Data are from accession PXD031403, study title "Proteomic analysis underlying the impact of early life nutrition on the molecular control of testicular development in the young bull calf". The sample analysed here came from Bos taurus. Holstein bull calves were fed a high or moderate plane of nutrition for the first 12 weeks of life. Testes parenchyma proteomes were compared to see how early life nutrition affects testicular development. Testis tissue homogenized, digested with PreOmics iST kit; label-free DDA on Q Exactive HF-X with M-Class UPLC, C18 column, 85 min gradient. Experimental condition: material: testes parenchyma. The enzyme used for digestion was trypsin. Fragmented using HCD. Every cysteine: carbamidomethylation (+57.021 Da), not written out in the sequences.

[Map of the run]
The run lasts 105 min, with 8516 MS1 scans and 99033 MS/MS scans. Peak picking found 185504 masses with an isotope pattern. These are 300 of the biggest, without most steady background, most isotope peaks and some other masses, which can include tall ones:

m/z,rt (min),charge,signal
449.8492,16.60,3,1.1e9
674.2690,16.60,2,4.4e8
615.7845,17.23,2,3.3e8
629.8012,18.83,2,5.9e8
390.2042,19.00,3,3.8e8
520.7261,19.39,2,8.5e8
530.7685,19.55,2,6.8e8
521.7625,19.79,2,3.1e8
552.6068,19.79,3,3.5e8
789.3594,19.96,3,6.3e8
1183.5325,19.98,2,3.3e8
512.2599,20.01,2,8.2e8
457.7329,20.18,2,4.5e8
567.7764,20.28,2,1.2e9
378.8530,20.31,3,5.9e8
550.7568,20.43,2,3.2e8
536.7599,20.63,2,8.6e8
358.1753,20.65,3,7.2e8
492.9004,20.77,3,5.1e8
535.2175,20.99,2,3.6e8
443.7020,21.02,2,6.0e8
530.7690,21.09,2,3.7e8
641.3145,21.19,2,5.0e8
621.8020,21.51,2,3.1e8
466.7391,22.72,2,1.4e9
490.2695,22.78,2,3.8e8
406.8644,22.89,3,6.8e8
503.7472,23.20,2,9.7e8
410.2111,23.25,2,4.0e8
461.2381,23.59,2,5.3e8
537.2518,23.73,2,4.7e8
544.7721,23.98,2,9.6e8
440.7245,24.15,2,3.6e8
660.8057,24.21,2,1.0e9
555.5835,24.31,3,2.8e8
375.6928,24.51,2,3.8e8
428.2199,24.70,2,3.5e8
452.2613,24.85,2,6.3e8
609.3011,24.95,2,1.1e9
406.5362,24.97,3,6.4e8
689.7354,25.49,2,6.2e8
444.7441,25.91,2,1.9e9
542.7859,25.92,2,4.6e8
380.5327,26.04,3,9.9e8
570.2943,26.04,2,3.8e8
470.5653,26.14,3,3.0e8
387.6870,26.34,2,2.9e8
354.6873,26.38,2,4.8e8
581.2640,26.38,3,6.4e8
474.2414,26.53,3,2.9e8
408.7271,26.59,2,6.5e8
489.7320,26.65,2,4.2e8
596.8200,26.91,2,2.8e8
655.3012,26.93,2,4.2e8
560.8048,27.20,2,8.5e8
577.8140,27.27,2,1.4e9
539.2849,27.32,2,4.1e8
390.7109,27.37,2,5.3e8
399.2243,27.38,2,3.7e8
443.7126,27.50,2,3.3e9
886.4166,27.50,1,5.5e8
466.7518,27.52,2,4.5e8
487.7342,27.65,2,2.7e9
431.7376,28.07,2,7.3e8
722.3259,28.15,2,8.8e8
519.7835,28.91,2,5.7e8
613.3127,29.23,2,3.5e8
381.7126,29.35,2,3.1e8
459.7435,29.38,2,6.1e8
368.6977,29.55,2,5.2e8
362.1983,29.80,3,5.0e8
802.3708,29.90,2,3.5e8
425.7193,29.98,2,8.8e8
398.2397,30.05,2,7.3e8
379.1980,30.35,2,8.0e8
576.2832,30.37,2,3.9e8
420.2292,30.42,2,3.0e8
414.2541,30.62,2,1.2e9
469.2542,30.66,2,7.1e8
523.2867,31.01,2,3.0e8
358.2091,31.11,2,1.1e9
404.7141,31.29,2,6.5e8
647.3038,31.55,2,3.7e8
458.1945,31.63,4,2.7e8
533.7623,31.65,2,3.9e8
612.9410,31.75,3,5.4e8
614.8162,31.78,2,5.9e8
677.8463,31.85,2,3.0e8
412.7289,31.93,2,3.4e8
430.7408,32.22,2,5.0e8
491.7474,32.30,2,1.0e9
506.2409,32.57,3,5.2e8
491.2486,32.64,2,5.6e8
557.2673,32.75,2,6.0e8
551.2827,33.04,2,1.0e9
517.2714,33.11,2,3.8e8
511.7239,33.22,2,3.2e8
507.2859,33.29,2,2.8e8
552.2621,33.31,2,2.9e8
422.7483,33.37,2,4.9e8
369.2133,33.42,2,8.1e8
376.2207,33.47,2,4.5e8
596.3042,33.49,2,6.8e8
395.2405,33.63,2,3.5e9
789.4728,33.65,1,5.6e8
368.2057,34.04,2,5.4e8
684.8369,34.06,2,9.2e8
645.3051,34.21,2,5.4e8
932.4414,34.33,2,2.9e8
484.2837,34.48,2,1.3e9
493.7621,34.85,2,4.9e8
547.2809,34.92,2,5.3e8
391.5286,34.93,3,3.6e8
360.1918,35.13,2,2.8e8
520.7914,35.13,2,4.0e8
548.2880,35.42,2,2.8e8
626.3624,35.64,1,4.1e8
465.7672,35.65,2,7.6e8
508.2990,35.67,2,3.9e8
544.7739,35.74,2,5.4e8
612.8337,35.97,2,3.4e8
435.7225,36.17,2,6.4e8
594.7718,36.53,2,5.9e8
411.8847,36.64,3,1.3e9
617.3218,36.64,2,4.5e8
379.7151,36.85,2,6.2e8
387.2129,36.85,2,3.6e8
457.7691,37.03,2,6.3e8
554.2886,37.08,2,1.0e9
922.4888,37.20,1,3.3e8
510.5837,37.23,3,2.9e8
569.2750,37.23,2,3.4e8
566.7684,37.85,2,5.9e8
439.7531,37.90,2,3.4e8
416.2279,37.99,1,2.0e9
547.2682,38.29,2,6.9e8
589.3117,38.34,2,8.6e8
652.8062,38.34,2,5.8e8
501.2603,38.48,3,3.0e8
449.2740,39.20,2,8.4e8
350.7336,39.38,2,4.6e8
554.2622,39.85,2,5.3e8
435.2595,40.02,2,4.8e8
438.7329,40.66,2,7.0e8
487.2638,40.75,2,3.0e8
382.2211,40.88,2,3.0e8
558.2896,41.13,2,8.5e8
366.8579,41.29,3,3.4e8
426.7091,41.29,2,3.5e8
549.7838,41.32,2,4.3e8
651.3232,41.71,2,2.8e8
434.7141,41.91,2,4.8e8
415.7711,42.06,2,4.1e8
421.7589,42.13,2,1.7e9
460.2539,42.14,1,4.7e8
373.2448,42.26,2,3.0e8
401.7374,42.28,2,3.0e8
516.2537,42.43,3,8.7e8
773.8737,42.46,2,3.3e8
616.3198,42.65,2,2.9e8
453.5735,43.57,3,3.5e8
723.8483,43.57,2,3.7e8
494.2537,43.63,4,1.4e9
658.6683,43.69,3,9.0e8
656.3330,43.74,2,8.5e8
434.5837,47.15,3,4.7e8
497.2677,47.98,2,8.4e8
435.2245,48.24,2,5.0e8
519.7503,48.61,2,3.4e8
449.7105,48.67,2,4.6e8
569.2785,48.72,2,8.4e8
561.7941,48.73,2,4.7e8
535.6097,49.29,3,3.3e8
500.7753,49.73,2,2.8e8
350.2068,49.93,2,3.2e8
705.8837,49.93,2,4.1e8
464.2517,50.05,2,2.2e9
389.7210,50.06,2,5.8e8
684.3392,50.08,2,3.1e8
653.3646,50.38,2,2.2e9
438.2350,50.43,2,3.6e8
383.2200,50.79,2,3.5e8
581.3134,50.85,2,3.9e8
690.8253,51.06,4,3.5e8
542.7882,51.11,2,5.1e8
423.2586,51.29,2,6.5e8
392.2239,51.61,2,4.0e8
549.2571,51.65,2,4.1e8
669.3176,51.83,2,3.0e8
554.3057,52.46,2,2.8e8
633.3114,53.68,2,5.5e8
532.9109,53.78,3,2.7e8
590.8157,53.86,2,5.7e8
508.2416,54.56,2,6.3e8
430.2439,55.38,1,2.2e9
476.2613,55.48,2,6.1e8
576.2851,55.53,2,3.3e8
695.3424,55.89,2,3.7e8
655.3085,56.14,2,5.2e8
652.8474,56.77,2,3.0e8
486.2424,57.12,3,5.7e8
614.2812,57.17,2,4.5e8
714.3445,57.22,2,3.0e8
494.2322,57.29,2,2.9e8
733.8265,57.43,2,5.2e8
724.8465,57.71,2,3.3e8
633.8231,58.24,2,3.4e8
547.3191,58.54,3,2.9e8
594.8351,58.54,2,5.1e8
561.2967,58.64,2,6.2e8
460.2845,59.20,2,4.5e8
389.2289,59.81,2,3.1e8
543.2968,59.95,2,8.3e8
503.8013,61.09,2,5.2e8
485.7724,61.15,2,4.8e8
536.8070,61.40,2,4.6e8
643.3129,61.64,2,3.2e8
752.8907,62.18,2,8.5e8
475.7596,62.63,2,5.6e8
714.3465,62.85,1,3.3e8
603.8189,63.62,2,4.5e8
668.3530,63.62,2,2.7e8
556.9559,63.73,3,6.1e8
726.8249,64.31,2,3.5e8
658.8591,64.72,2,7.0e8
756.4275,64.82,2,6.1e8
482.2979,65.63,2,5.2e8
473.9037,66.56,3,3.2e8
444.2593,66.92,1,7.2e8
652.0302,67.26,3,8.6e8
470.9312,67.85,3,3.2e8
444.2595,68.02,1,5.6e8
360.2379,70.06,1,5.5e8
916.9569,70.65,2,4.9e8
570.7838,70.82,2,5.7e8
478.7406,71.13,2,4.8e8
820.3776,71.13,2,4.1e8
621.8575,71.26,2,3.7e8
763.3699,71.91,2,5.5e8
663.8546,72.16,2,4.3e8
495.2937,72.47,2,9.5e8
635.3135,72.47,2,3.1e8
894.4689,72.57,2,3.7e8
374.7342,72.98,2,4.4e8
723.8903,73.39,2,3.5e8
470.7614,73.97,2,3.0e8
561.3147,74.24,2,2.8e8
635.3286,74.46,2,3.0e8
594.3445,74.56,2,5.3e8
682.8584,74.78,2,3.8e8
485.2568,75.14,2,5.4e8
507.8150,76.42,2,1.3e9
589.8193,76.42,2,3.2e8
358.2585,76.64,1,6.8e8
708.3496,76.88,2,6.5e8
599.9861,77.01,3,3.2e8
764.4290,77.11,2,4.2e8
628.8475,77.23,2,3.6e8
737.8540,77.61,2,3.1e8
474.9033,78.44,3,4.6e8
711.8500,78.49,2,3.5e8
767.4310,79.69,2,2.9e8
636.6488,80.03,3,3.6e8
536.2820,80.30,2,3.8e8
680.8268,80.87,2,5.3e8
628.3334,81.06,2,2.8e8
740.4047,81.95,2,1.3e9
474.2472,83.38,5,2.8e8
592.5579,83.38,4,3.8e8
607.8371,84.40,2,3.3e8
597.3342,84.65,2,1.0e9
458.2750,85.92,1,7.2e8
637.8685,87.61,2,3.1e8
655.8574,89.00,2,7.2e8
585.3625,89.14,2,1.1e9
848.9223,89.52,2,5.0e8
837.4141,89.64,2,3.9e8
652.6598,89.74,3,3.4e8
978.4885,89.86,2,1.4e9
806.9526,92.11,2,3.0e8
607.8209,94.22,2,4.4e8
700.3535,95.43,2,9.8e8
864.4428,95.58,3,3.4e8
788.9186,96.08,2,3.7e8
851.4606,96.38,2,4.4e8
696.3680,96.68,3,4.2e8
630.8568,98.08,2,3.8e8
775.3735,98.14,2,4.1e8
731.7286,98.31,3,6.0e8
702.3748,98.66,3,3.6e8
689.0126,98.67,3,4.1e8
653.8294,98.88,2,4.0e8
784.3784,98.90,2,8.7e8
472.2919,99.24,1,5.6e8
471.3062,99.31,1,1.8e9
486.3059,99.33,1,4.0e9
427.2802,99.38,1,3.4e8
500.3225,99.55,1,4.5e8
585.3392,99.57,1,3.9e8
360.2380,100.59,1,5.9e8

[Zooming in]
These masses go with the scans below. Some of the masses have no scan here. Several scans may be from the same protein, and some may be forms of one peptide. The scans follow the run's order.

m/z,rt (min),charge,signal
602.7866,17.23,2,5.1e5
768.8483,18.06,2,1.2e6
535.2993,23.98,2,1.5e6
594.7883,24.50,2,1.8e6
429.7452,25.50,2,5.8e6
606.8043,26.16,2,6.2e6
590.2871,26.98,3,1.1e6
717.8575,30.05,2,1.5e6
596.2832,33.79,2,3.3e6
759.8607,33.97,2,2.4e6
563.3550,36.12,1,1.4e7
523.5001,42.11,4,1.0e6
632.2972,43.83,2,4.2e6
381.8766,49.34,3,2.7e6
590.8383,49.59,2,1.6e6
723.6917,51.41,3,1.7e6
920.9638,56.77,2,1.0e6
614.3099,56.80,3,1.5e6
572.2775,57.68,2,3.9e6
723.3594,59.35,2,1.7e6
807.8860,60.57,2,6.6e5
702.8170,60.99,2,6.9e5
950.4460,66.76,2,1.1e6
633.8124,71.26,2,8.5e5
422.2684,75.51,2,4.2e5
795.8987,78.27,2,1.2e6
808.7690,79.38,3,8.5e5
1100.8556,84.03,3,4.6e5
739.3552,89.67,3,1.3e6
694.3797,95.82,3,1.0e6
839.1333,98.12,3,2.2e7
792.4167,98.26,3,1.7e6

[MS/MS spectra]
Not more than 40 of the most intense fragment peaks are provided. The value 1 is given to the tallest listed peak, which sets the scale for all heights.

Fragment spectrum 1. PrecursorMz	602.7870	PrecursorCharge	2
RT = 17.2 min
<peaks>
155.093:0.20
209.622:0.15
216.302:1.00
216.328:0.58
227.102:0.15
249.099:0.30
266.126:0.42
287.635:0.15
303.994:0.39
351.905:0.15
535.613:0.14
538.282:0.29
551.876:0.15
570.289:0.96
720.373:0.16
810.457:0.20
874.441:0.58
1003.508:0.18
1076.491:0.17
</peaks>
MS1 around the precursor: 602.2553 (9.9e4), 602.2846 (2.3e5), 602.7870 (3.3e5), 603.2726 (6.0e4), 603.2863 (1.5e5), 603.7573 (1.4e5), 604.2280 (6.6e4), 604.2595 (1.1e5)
Interpreted peaks: no ion series assigned
Suggested sequence: none found

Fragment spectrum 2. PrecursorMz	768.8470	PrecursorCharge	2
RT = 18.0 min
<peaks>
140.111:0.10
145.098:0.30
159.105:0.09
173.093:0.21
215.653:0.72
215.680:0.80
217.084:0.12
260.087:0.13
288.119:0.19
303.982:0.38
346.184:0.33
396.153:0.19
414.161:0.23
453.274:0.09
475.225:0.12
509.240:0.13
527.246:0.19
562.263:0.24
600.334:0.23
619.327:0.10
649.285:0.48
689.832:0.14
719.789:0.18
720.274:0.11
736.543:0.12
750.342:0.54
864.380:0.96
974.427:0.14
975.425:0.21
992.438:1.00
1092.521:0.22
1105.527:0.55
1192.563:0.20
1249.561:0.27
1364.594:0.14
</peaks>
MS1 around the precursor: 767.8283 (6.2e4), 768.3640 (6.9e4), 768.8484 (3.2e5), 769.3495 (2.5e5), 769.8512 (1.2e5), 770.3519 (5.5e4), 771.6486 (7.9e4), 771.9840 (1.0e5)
Interpreted peaks:
ion	m/z
y3	346.184
y4	475.225
y5	562.263
y6	649.285
y7	750.342
y8	864.380
y9	992.438
y10	1105.527
y11	1192.563
y12	1249.561
y13	1364.594
b2	173.093
b3	288.119
b10	975.425
y9-18	974.427
b5-18	414.161
b6-18	527.246
a2	145.098
int DGS	260.087
Suggested sequence: TADGSLQNTSSEGNR
Match confidence: 0.99

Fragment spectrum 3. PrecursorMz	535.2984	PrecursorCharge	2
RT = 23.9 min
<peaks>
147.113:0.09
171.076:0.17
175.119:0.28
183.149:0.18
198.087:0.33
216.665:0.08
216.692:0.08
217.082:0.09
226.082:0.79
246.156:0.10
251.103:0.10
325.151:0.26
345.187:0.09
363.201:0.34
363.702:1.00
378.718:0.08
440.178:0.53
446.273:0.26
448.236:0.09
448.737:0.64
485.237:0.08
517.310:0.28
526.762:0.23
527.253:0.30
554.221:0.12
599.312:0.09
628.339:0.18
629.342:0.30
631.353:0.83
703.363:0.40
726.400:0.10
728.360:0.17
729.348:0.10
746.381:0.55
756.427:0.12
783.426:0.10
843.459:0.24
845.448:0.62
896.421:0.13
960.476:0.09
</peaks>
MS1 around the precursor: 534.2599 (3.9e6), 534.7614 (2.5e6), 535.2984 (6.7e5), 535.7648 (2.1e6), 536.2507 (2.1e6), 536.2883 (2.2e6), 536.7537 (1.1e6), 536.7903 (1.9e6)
Interpreted peaks:
ion	m/z
y1	147.113
y6	703.363
y8-17(2+)	448.737
b5-18	446.273
Suggested sequence: VGPIPSEDKK
Match confidence: 0.60
Other candidates: none of these, probability 0.40

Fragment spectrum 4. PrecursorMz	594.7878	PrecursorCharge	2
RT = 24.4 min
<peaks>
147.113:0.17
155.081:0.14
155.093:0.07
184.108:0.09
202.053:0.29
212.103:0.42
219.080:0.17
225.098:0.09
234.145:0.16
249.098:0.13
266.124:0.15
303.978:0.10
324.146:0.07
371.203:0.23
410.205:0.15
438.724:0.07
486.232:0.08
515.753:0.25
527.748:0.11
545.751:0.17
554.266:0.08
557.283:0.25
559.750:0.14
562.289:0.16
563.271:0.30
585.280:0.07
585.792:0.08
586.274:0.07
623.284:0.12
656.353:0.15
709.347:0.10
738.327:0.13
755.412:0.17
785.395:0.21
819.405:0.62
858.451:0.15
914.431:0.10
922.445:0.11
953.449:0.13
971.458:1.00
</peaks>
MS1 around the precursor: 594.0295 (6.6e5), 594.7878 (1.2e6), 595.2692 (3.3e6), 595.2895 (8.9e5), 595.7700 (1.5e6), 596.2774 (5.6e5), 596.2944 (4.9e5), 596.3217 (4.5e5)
Interpreted peaks:
ion	m/z
y5	623.284
y7	819.405
y7(2+)	410.205
y9(2+)	515.753
p-18(2+)	585.792
p-17(2+)	586.274
Suggested sequence: ASPNPVAM(ox)ETR
Match confidence: 0.90

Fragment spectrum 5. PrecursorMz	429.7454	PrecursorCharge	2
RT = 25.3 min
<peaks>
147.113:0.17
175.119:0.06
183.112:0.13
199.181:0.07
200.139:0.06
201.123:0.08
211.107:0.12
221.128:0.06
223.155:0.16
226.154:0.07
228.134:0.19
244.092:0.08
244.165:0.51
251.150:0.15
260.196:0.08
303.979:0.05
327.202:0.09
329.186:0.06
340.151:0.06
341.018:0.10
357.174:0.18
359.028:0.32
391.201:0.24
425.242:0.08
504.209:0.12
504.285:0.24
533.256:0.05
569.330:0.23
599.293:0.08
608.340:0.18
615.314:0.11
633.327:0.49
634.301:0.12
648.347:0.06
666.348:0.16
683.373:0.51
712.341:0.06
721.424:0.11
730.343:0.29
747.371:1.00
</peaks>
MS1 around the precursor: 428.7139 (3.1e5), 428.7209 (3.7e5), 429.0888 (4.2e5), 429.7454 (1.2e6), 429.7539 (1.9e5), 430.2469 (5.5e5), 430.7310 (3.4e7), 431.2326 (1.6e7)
Interpreted peaks:
ion	m/z
y1	147.113
y2	260.196
y5	608.340
y6	721.424
b2	251.150
b5	599.293
a2	223.155
Suggested sequence: HLYGQLK
Match confidence: 0.90

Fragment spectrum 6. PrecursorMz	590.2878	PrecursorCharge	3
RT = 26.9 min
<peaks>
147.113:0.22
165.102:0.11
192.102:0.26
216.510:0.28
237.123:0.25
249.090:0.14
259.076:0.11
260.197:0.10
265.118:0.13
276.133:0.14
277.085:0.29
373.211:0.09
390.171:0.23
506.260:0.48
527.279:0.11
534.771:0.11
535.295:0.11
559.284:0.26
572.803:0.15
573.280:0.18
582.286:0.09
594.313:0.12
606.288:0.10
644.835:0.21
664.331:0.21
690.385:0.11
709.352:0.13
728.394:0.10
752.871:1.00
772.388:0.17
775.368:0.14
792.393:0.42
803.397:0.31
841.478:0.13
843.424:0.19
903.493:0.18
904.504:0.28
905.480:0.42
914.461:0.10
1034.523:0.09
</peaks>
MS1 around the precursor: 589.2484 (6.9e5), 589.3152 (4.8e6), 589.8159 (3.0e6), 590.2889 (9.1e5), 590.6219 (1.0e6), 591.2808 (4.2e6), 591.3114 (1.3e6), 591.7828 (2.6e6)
Interpreted peaks:
ion	m/z
y10(2+)	594.313
y11(2+)	644.835
y12(2+)	709.352
y13(2+)	752.871
y14(2+)	803.397
b2	265.118
a2	237.123
Suggested sequence: YTSETLQAQSEEARR
Match confidence: 0.90
Probable second peptide in the scan: M(ox)ELQEM(ox)QLK, charge 2, m/z 591.28; its peaks: y1 147.113, y2 260.197, b2 277.085, b3 390.171, y4 535.295, y5 664.331, y6 792.393, y7 905.480, y8 1034.523

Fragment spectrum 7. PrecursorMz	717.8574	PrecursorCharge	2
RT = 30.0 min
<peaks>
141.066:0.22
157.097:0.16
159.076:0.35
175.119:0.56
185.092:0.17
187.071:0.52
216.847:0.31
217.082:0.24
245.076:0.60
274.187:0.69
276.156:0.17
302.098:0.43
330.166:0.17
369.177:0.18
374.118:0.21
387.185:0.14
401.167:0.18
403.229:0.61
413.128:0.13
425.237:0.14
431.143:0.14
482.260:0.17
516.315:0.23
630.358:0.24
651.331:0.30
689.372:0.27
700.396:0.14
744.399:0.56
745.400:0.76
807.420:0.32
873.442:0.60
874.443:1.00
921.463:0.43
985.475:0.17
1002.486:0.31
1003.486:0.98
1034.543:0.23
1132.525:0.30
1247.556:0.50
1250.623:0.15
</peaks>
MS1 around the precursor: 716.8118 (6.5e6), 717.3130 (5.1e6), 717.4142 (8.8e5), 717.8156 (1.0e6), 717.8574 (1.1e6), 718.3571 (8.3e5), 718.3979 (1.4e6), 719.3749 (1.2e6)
Interpreted peaks:
ion	m/z
y7	651.331
y9	807.420
y10	921.463
y11	1034.543
y13	1250.623
b2	185.092
b4	401.167
a2	157.097
Suggested sequence: SPSELNGVSTASSAK
Match confidence: 0.90
Probable second peptide in the scan: GEDEEENNLEVR, charge 2, m/z 716.81; its peaks: y1 175.119, b2 187.071, y2 274.187, b3 302.098, y3 403.229, b4 431.143, y4 516.315, y5 630.358, y6 744.399, y7 873.442, y8 1002.486

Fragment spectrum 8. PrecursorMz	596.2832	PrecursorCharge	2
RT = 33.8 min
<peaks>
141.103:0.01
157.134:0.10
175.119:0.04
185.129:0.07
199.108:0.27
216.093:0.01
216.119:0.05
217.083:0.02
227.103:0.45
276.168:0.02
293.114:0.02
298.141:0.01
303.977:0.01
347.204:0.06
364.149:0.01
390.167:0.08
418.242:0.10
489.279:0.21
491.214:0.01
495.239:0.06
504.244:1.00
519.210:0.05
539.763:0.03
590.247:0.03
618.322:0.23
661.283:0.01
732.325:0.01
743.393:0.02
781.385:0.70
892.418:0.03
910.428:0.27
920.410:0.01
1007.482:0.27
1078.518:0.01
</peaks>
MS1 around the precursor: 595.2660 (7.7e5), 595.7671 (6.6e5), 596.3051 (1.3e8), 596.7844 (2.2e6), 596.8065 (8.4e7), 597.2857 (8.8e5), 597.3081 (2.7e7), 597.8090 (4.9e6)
Interpreted peaks: no ion series assigned
Suggested sequence: no confident match
Some peaks fit a peptide that may have been co-isolated: LAPEYEAAATR, charge 2, m/z 596.30; its peaks: y1 175.119, b2 185.129, y2 276.168, y3 347.204, y4 418.242, y5 489.279, y6 618.322, y7 781.385, y8 910.428, y9 1007.482, y10 1078.518

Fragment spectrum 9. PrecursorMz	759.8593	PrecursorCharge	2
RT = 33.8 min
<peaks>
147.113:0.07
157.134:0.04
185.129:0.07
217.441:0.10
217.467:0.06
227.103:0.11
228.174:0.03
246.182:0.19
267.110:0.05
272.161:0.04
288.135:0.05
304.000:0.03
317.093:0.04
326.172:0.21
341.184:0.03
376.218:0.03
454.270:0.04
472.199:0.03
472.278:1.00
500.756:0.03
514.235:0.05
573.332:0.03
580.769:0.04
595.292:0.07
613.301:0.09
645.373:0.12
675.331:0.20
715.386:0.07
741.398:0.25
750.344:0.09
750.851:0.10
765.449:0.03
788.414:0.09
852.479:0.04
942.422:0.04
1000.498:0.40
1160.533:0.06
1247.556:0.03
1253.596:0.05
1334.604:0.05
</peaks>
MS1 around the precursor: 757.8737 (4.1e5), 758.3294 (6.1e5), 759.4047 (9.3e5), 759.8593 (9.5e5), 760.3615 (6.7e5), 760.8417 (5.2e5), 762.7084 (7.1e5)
Interpreted peaks:
ion	m/z
y1	147.113
y6	675.331
y7	788.414
y9	1000.498
y9(2+)	500.756
y10	1160.533
y10(2+)	580.769
y11	1247.556
y12	1334.604
b2	185.129
b3	272.161
b4-18	341.184
a2	157.134
p-18(2+)	750.851
int PDL	326.172
Suggested sequence: LASSCPDLPSQTDK
Match confidence: 0.99

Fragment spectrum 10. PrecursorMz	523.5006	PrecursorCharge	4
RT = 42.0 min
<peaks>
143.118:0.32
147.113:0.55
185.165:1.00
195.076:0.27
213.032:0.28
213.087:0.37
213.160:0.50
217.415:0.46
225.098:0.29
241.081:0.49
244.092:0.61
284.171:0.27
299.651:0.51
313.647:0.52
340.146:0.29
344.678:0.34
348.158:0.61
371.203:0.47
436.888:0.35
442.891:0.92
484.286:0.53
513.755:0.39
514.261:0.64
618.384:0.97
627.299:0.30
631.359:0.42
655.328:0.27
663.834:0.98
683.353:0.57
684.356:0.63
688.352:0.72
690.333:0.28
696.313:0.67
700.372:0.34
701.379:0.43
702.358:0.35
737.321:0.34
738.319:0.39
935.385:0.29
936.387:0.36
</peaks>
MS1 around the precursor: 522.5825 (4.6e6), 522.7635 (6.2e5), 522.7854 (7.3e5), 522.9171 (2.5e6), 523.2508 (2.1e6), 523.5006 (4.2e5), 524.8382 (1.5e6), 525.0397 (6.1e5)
Interpreted peaks: no ion series assigned
Suggested sequence: no reliable match

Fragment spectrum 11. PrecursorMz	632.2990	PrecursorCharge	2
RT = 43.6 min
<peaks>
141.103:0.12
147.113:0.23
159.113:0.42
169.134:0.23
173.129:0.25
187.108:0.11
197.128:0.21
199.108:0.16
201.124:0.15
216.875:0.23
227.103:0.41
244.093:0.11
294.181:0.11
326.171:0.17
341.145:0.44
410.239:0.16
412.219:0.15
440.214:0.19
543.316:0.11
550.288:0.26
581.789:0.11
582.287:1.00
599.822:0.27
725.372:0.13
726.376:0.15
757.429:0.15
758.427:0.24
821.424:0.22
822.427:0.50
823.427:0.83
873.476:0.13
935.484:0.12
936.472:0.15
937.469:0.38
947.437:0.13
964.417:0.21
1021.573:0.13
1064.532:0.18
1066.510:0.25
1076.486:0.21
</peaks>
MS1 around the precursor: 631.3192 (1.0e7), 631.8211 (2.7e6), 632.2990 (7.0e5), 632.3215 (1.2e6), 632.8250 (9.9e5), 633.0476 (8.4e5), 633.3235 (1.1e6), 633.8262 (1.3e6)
Interpreted peaks: no ion series assigned
Suggested sequence: unidentified

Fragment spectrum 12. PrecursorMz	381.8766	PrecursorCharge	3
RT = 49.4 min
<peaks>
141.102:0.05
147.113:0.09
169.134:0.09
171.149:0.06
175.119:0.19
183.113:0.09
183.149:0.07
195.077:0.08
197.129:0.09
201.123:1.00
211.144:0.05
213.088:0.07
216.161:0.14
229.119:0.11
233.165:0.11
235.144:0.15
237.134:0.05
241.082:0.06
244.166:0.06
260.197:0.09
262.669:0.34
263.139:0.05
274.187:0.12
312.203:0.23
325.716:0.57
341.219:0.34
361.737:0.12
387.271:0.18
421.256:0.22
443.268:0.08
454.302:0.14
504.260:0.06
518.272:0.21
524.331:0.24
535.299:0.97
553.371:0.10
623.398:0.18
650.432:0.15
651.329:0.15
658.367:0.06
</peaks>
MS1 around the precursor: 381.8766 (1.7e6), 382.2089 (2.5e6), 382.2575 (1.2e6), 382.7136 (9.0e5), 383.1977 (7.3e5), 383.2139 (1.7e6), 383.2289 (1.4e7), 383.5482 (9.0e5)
Interpreted peaks:
ion	m/z
y1	175.119
y2	274.187
y3	387.271
y4	524.331
y4(2+)	262.669
y5	623.398
y5(2+)	312.203
y6(2+)	361.737
y7(2+)	443.268
b2-18	241.082
Suggested sequence: EEYVVHLVR
Match confidence: 0.99

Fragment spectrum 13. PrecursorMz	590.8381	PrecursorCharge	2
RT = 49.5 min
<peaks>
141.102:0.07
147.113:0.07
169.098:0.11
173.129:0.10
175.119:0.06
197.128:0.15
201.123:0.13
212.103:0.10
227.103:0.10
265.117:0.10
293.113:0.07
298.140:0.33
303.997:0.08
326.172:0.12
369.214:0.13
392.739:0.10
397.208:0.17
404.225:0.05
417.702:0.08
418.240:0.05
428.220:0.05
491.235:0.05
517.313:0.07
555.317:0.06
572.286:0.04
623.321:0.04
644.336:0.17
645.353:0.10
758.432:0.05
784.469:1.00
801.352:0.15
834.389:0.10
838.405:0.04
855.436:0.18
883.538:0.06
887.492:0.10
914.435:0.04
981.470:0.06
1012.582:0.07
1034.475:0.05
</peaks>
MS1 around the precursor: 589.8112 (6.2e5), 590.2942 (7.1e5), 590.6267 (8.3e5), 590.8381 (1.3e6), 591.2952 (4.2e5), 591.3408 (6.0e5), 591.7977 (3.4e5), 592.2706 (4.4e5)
Interpreted peaks:
ion	m/z
y1	175.119
y8	784.469
y8(2+)	392.739
y9	883.538
y10	1012.582
y11(2+)	555.317
b2	169.098
b3	298.140
b4	397.208
a2	141.102
a4	369.214
int VP	197.128
int PE	227.103
int PEV	326.172
Suggested sequence: APEVPGAVVVSR
Match confidence: 0.90

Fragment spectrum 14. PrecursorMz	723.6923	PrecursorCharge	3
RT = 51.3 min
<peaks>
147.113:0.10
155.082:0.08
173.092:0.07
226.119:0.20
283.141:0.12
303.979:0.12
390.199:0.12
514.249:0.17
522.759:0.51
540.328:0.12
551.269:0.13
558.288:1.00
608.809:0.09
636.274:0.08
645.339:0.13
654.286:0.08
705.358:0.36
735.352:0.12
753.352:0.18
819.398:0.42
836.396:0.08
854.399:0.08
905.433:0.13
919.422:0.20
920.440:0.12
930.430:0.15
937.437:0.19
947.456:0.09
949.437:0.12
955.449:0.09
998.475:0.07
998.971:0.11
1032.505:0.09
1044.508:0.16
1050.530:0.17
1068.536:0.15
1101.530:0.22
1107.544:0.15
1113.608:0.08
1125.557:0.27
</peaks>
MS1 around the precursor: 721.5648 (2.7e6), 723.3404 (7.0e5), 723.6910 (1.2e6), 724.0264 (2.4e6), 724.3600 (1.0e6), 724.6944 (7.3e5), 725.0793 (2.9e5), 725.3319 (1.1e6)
Interpreted peaks:
ion	m/z
y1	147.113
y3	390.199
y5	558.288
y6	705.358
y7	819.398
y8	947.456
y9	1044.508
y9(2+)	522.759
y10	1101.530
y10(2+)	551.269
b6	654.286
b7	753.352
b8	854.399
b9	955.449
b10	1068.536
b11	1125.557
y8-17	930.430
y9-17(2+)	514.249
b6-18	636.274
b8-18	836.396
b9-18	937.437
b10-18	1050.530
b11-18	1107.544
int GP	155.082
int PQ	226.119
int GPQ	283.141
Suggested sequence: ESVNSHVTTLGPQNFPANEK
Match confidence: 0.99

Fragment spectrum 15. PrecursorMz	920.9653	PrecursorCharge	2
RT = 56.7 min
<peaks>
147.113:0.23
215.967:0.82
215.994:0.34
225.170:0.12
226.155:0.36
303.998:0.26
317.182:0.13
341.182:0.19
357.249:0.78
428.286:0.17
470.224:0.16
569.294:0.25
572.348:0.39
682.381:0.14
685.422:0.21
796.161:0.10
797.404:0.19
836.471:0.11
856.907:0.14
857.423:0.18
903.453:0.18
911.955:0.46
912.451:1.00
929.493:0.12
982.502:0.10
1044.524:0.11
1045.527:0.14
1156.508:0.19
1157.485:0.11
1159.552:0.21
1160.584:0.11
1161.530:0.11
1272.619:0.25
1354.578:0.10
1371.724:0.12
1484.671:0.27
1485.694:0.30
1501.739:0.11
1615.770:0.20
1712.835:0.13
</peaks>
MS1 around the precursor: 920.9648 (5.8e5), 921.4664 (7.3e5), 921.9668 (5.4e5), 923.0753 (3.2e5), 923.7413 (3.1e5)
Interpreted peaks:
ion	m/z
y1	147.113
y3	357.249
y4	428.286
y6	572.348
y7	685.422
y9	929.493
y10	1044.524
y11	1159.552
y12	1272.619
y15	1615.770
y16	1712.835
y16(2+)	856.907
b2	226.155
b3	341.182
b4	470.224
b5	569.294
b6	682.381
b7	797.404
b10	1156.508
b14	1484.671
p-18(2+)	911.955
p-17(2+)	912.451
y10 isotope	1045.527
Suggested sequence: KPDEVLDDEDIGSAPLK
Match confidence: 0.99

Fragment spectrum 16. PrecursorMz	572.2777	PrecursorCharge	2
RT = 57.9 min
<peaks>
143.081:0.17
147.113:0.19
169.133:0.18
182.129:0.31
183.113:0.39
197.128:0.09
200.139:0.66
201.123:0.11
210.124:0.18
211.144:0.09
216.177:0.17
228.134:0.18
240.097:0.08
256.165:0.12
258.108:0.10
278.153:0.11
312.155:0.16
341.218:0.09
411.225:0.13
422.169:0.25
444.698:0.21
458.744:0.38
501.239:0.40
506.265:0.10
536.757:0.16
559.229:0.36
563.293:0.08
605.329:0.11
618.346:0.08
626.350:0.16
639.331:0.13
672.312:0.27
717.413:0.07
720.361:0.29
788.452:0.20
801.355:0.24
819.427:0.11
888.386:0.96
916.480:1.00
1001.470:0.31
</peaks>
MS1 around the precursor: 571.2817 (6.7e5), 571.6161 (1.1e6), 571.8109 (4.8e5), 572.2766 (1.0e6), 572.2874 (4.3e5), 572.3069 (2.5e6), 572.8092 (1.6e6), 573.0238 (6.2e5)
Interpreted peaks:
ion	m/z
y1	147.113
y3	422.169
y4	559.229
y5	672.312
y6	801.355
y7	888.386
y7(2+)	444.698
y8	1001.470
y8(2+)	501.239
y9(2+)	536.757
b2	143.081
b3	256.165
Suggested sequence: AALSELHCDK
Match confidence: 0.99

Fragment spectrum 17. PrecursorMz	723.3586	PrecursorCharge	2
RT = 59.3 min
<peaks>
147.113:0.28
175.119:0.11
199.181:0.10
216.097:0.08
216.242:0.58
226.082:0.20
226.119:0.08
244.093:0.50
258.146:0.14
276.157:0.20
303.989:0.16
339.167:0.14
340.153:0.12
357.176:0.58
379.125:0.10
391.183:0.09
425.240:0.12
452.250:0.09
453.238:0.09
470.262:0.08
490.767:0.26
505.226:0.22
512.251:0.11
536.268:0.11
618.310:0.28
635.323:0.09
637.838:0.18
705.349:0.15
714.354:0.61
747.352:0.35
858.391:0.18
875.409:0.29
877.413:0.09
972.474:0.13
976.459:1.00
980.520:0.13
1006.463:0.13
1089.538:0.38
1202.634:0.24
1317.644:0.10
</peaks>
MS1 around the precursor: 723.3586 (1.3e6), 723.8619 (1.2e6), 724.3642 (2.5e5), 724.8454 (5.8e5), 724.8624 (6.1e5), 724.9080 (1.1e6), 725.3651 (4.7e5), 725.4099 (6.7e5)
Interpreted peaks:
ion	m/z
y1	147.113
y2	276.157
y3	391.183
y4	505.226
y5	618.310
y6	747.352
y7	875.409
y8	976.459
y9	1089.538
y10	1202.634
y11	1317.644
b2	244.093
b3	357.176
b4	470.262
y2-18	258.146
y7-17	858.391
y9-18(2+)	536.268
b2-18	226.082
b3-18	339.167
b3-17	340.153
b4-18	452.250
b4-17	453.238
a2	216.097
p-18(2+)	714.354
Suggested sequence: QDLLTQELNDEK
Match confidence: 0.99

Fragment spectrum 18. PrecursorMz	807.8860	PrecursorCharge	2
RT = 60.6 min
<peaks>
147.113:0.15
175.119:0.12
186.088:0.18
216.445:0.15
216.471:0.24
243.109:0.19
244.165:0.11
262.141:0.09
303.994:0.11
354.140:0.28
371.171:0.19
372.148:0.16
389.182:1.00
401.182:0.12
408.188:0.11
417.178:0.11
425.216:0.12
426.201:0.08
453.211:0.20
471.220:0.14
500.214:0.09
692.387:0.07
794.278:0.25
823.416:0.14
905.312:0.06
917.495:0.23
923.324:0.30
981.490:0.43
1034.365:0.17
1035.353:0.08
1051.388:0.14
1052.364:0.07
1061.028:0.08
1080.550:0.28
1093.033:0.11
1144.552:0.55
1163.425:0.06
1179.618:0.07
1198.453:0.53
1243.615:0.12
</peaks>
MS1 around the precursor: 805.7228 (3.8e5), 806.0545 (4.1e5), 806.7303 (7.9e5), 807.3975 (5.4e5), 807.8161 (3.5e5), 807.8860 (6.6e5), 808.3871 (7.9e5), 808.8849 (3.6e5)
Interpreted peaks:
ion	m/z
y1	175.119
y7	823.416
y9	981.490
y10	1144.552
y11	1243.615
b4	372.148
b5	471.220
y10-64	1080.550
y11-64	1179.618
b4-18	354.140
b5-18	453.211
int GGQ	243.109
Suggested sequence: EGGQVYGTMSGM(ox)LIR
Match confidence: 0.80
Other candidates: EGGQVYGTM(ox)SGMLIR, probability 0.10
These differ only in where the modification sits.

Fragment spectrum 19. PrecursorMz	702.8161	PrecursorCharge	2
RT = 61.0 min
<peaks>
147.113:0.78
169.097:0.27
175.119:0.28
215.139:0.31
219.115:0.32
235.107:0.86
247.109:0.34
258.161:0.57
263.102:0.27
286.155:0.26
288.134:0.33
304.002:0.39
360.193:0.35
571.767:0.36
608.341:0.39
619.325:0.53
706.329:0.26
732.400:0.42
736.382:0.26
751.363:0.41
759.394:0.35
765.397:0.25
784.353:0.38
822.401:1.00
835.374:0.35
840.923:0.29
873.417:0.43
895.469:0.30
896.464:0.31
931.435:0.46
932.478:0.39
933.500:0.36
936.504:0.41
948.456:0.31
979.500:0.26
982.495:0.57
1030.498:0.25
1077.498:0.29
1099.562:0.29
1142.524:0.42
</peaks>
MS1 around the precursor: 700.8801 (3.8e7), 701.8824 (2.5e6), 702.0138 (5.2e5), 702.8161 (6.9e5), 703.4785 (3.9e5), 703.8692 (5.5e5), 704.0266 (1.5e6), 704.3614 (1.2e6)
Interpreted peaks:
ion	m/z
y1	147.113
y5	619.325
y6	732.400
y7	895.469
y8	982.495
y9	1142.524
y9(2+)	571.767
b2	263.102
a2	235.107
Suggested sequence: DFCSYIYTHAK
Match confidence: 0.99

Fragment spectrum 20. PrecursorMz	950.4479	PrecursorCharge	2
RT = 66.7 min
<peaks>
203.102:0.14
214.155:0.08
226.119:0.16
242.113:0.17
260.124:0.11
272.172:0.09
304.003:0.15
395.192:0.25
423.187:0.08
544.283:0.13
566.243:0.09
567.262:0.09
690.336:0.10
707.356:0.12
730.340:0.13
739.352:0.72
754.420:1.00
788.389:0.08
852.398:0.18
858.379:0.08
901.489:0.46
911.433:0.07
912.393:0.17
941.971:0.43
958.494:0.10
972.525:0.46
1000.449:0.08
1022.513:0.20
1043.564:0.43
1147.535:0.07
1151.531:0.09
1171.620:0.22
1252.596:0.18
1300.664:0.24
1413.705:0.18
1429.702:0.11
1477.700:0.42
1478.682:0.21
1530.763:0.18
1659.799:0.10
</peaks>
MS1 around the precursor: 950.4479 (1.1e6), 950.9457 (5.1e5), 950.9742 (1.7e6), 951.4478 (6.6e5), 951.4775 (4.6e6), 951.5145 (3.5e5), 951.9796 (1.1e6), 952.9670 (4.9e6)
Interpreted peaks:
ion	m/z
y4	567.262
y7	852.398
y10	1151.531
y11	1252.596
y13	1477.700
y13(2+)	739.352
b2	203.102
b3	260.124
b4	423.187
y13-64	1413.705
y13-64(2+)	707.356
b3-18	242.113
a4	395.192
Suggested sequence: TTGYPQTEGLLGDCM(ox)LK
Match confidence: 0.99
Probable second peptide in the scan: QLETEEQAAFPLGGASPR, charge 2, m/z 950.98; its peaks: y2 272.172, y6 544.283, y8 754.420, b7 858.379, y9 901.489, y10 972.525, y11 1043.564, y12 1171.620, y13 1300.664, y14 1429.702, y16 1659.799

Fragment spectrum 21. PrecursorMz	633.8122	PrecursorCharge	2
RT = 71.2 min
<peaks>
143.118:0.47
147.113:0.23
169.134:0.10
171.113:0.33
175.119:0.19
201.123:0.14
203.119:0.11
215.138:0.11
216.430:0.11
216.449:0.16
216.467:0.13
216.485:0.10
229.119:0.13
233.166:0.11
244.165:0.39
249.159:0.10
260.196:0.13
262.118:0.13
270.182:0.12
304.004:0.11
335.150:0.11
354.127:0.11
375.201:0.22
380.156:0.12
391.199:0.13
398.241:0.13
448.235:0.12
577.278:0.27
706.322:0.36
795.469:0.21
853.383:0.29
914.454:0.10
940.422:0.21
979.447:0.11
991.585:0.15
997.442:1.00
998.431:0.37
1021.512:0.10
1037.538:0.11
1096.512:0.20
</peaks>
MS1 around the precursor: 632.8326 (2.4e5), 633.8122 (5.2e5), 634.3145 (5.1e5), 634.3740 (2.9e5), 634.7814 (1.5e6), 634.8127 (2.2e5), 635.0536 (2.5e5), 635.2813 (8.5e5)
Interpreted peaks:
ion	m/z
y1	175.119
y2	335.150
y3	448.235
y4	577.278
y5	706.322
y6	853.383
y7	940.422
y8	997.442
y9	1096.512
b2	171.113
b3	270.182
a2	143.118
int VGSF	391.199
Suggested sequence: GIVGSFEELCR
Match confidence: 0.99

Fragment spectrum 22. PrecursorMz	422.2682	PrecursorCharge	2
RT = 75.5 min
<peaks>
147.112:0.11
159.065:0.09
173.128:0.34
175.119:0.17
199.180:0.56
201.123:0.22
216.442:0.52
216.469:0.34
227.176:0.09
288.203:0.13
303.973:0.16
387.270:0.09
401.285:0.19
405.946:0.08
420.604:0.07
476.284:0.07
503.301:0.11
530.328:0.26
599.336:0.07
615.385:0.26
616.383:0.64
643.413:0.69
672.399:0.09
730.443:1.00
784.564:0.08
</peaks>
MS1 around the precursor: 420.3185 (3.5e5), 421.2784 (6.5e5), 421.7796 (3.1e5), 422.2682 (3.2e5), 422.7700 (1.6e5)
Interpreted peaks:
ion	m/z
y1	175.119
y2	288.203
y3	401.285
y4	530.328
y5	643.413
y6	730.443
b2	201.123
a2	173.128
int LL-28	199.180
int LL	227.176
Suggested sequence: ISLELLR
Match confidence: 0.95

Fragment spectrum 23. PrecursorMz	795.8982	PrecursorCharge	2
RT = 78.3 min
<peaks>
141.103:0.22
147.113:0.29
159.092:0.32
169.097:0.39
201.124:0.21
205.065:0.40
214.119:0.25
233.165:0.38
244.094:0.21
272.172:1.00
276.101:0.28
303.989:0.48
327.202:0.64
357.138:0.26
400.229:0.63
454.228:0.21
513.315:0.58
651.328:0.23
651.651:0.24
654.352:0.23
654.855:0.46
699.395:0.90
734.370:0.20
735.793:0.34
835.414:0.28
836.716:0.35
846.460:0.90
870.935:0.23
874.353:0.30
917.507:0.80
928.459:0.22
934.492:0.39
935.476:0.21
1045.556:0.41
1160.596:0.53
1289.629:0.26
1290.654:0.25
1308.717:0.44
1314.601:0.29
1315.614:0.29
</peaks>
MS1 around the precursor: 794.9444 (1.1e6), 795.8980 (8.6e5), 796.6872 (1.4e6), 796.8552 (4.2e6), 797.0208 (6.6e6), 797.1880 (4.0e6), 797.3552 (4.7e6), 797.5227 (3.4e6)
Interpreted peaks:
ion	m/z
y2	272.172
y3	400.229
y4	513.315
y5	699.395
y6	846.460
y7	917.507
y8	1045.556
y9	1160.596
y10	1289.629
b2	201.124
int DQ	244.094
Imm-W	159.092
Suggested sequence: LSTEDQAFWLQPR
Match confidence: 0.99

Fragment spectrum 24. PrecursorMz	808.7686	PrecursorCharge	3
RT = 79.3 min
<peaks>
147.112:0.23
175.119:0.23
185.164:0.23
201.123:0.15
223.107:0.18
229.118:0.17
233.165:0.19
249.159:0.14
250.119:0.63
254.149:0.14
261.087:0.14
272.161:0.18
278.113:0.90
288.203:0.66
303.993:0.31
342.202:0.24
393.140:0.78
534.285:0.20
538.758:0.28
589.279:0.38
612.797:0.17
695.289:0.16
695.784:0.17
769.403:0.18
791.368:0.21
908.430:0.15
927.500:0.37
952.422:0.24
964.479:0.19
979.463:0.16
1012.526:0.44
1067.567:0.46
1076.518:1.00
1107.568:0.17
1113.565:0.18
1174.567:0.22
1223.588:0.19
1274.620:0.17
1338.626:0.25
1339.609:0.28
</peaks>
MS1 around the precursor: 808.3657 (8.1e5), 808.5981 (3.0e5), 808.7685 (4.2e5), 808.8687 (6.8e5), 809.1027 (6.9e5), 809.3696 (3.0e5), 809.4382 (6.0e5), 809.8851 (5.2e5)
Interpreted peaks:
ion	m/z
y1	175.119
y2	288.203
y7	927.500
y9	1113.565
b3	272.161
b3-18	254.149
Suggested sequence: IGTILIQTNQQTGEPELHYLR
Match confidence: 0.90
Probable second peptide in the scan: NYDFPAEM(ox)TGLWR, charge 2, m/z 808.37; its peaks: b2 278.113, b3 393.140, y7 908.430, y8 979.463, y9 1076.518, y10 1223.588

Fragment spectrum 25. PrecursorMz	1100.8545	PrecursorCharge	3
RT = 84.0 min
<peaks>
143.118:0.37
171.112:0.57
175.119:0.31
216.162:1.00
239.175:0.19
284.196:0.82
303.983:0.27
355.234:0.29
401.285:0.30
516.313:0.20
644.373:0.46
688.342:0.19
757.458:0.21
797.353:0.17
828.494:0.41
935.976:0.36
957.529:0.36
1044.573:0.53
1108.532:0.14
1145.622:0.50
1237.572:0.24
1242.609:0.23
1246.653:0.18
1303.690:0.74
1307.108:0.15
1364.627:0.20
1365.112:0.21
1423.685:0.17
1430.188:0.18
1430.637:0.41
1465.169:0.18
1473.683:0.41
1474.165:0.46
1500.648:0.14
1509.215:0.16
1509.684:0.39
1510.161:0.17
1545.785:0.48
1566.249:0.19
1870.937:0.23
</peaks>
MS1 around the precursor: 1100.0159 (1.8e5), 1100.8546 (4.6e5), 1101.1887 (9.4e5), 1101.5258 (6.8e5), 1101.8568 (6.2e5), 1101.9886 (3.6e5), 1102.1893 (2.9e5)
Interpreted peaks:
ion	m/z
y1	175.119
y3	401.285
y4	516.313
y5	644.373
y6	757.458
y7	828.494
y8	957.529
y9	1044.573
y10	1145.622
y11	1246.653
y12	1303.690
y15	1545.785
y18	1870.937
y18(2+)	935.976
y24(2+)	1307.108
y25(2+)	1364.627
y27(2+)	1473.683
b2	171.112
b3	284.196
b4	355.234
b7	688.342
y27-17(2+)	1465.169
y28-17(2+)	1500.648
a2	143.118
Suggested sequence: AVLASMDNENM(ox)HTPDIGGQGTTSEAIQDIIR
Match confidence: 0.98

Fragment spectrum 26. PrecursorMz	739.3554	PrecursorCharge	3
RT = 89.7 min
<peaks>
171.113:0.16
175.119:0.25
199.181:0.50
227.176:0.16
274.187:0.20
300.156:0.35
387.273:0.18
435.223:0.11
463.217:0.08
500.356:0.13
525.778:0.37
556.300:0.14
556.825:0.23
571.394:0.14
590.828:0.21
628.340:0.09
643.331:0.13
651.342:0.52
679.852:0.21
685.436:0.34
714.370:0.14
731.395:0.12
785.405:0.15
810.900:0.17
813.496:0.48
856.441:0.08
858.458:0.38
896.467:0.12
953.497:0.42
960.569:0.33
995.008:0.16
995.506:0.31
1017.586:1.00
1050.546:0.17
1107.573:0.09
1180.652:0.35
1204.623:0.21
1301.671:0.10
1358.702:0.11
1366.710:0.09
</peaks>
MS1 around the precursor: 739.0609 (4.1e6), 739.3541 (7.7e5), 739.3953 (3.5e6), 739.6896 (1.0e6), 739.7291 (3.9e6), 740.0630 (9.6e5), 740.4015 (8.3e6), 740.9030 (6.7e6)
Interpreted peaks:
ion	m/z
y1	175.119
y9(2+)	556.825
y13(2+)	810.900
Suggested sequence: YDFGIYDDDPEIITLDRR
Match confidence: 0.60
Other candidates: none of these, probability 0.40

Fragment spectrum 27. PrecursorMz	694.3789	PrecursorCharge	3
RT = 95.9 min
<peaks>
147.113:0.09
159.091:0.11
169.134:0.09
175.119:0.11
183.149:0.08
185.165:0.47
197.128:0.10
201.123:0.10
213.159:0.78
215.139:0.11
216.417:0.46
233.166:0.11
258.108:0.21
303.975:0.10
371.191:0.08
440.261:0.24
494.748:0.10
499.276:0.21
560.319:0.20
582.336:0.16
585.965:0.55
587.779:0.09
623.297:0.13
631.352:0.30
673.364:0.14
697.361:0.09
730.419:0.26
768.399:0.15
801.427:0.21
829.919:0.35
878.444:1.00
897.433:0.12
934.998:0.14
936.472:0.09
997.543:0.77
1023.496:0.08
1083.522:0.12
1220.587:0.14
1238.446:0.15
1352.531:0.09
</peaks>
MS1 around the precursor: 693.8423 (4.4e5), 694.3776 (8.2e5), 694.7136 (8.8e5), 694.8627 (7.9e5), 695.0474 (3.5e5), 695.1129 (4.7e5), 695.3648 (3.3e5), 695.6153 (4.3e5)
Interpreted peaks:
ion	m/z
y1	175.119
y4	440.261
y6	582.336
y7	697.361
y8	768.399
y10	1083.522
y11	1220.587
y15(2+)	829.919
y16(2+)	878.444
y16(3+)	585.965
b2	213.159
a2	185.165
int ADA	258.108
int PPEVLH	673.364
Imm-W	159.091
Suggested sequence: VLLPPEVLHWEADAAPAPR
Match confidence: 0.99

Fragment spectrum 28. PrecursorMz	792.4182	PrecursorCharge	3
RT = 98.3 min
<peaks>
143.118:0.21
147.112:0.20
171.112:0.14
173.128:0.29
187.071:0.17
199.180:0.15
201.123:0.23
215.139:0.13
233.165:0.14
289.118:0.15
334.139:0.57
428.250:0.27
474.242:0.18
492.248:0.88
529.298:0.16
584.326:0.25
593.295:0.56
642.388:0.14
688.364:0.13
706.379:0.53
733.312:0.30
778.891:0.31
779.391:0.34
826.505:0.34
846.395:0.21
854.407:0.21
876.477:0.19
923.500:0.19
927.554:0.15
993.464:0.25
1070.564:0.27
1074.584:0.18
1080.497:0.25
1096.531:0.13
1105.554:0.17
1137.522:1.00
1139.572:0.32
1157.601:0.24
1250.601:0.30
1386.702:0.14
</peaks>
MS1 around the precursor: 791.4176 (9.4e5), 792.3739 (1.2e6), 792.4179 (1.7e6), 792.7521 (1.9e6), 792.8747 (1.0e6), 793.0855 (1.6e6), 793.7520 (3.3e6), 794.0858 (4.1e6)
Interpreted peaks:
ion	m/z
y1	147.112
y4	492.248
y5	593.295
y6	706.379
y8	876.477
y10	1105.554
b2	171.112
b8	923.500
b9	1070.564
b10	1157.601
b14(2+)	778.891
y4-64	428.250
y4-18	474.242
y5-64	529.298
y6-18	688.364
a2	143.118
int SI-28	173.128
int SI	201.123
int LT	215.139
b14(2+) isotope	779.391
Suggested sequence: GIYLHPELFSIDNGLLTPTM(ox)K
Match confidence: 0.99

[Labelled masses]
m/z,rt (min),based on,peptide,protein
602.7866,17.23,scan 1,not assigned,-
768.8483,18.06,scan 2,TADGSLQNTSSEGNR,a variant or close relative of FMR1
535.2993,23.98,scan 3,VGPIPSEDKK (uncertain),"FMR1, if the peptide is right"
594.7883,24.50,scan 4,ASPNPVAM(ox)ETR,SAP130
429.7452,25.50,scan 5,HLYGQLK,DNAJC10
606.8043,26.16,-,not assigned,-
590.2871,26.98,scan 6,YTSETLQAQSEEARR,ISY1
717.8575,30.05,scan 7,SPSELNGVSTASSAK,SH3GL3
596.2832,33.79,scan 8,not assigned,-
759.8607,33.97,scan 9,LASSCPDLPSQTDK,STX17
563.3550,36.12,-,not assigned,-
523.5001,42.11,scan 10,not assigned,-
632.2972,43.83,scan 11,not assigned,-
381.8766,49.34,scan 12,EEYVVHLVR,MRPL39
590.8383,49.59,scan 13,APEVPGAVVVSR,STAB1
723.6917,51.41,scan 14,ESVNSHVTTLGPQNFPANEK,DNAJC10
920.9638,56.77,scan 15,KPDEVLDDEDIGSAPLK,BSG
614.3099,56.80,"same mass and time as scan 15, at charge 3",KPDEVLDDEDIGSAPLK,BSG
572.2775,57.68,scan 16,AALSELHCDK,HBB (or a close relative)
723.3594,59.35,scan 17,QDLLTQELNDEK,GB1/RHD3-type G domain-containing protein (A0AAF6DMA1)
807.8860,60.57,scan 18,EGGQVYGTMSGM(ox)LIR (site uncertain),PSMB9
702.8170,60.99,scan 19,DFCSYIYTHAK,GB1/RHD3-type G domain-containing protein (A0AAF6DMA1)
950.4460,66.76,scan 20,TTGYPQTEGLLGDCM(ox)LK,SH3GL3
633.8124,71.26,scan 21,GIVGSFEELCR,ACSL1
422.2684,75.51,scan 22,ISLELLR,STAB1
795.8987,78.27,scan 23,LSTEDQAFWLQPR,STAB1
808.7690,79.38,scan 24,IGTILIQTNQQTGEPELHYLR,UCKL1
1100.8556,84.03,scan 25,AVLASMDNENM(ox)HTPDIGGQGTTSEAIQDIIR,IDH3G
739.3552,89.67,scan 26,YDFGIYDDDPEIITLDRR (uncertain),"DNAJC10, if the peptide is right"
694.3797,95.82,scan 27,VLLPPEVLHWEADAAPAPR,STAB1
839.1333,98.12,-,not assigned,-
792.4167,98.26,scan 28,GIYLHPELFSIDNGLLTPTM(ox)K,ACSL1

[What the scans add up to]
- Scans 5 and 14: 2 peptides of DnaJ homolog subfamily C member 10 (DNAJC10, F1N151). These scans cover residues 449-468 and 496-502 of its 793 residues. Scan 26 may belong here too.
- Scans 7 and 20: 2 peptides of SH3 domain containing GRB2 like 3, endophilin A3 (SH3GL3, A0AAA9SU57). These scans cover residues 176-192 and 356-370 of its 440 residues.
- Scans 13, 22, 23 and 27: 4 peptides of Stabilin 1 (STAB1, A0AAA9S6P2). These scans cover residues 1071-1083, 1622-1628, 1744-1762 and 2465-2476 of its 2608 residues.
- Scans 17 and 19: 2 peptides of GB1/RHD3-type G domain-containing protein (LOC507055, A0AAF6DMA1). These scans cover residues 312-322 and 547-558 of its 660 residues.
- Scans 21 and 28: 2 peptides of Long-chain-fatty-acid--CoA ligase (ACSL1, A0AAA9TPD6). These scans cover residues 687-697 and 726-746 of its 769 residues.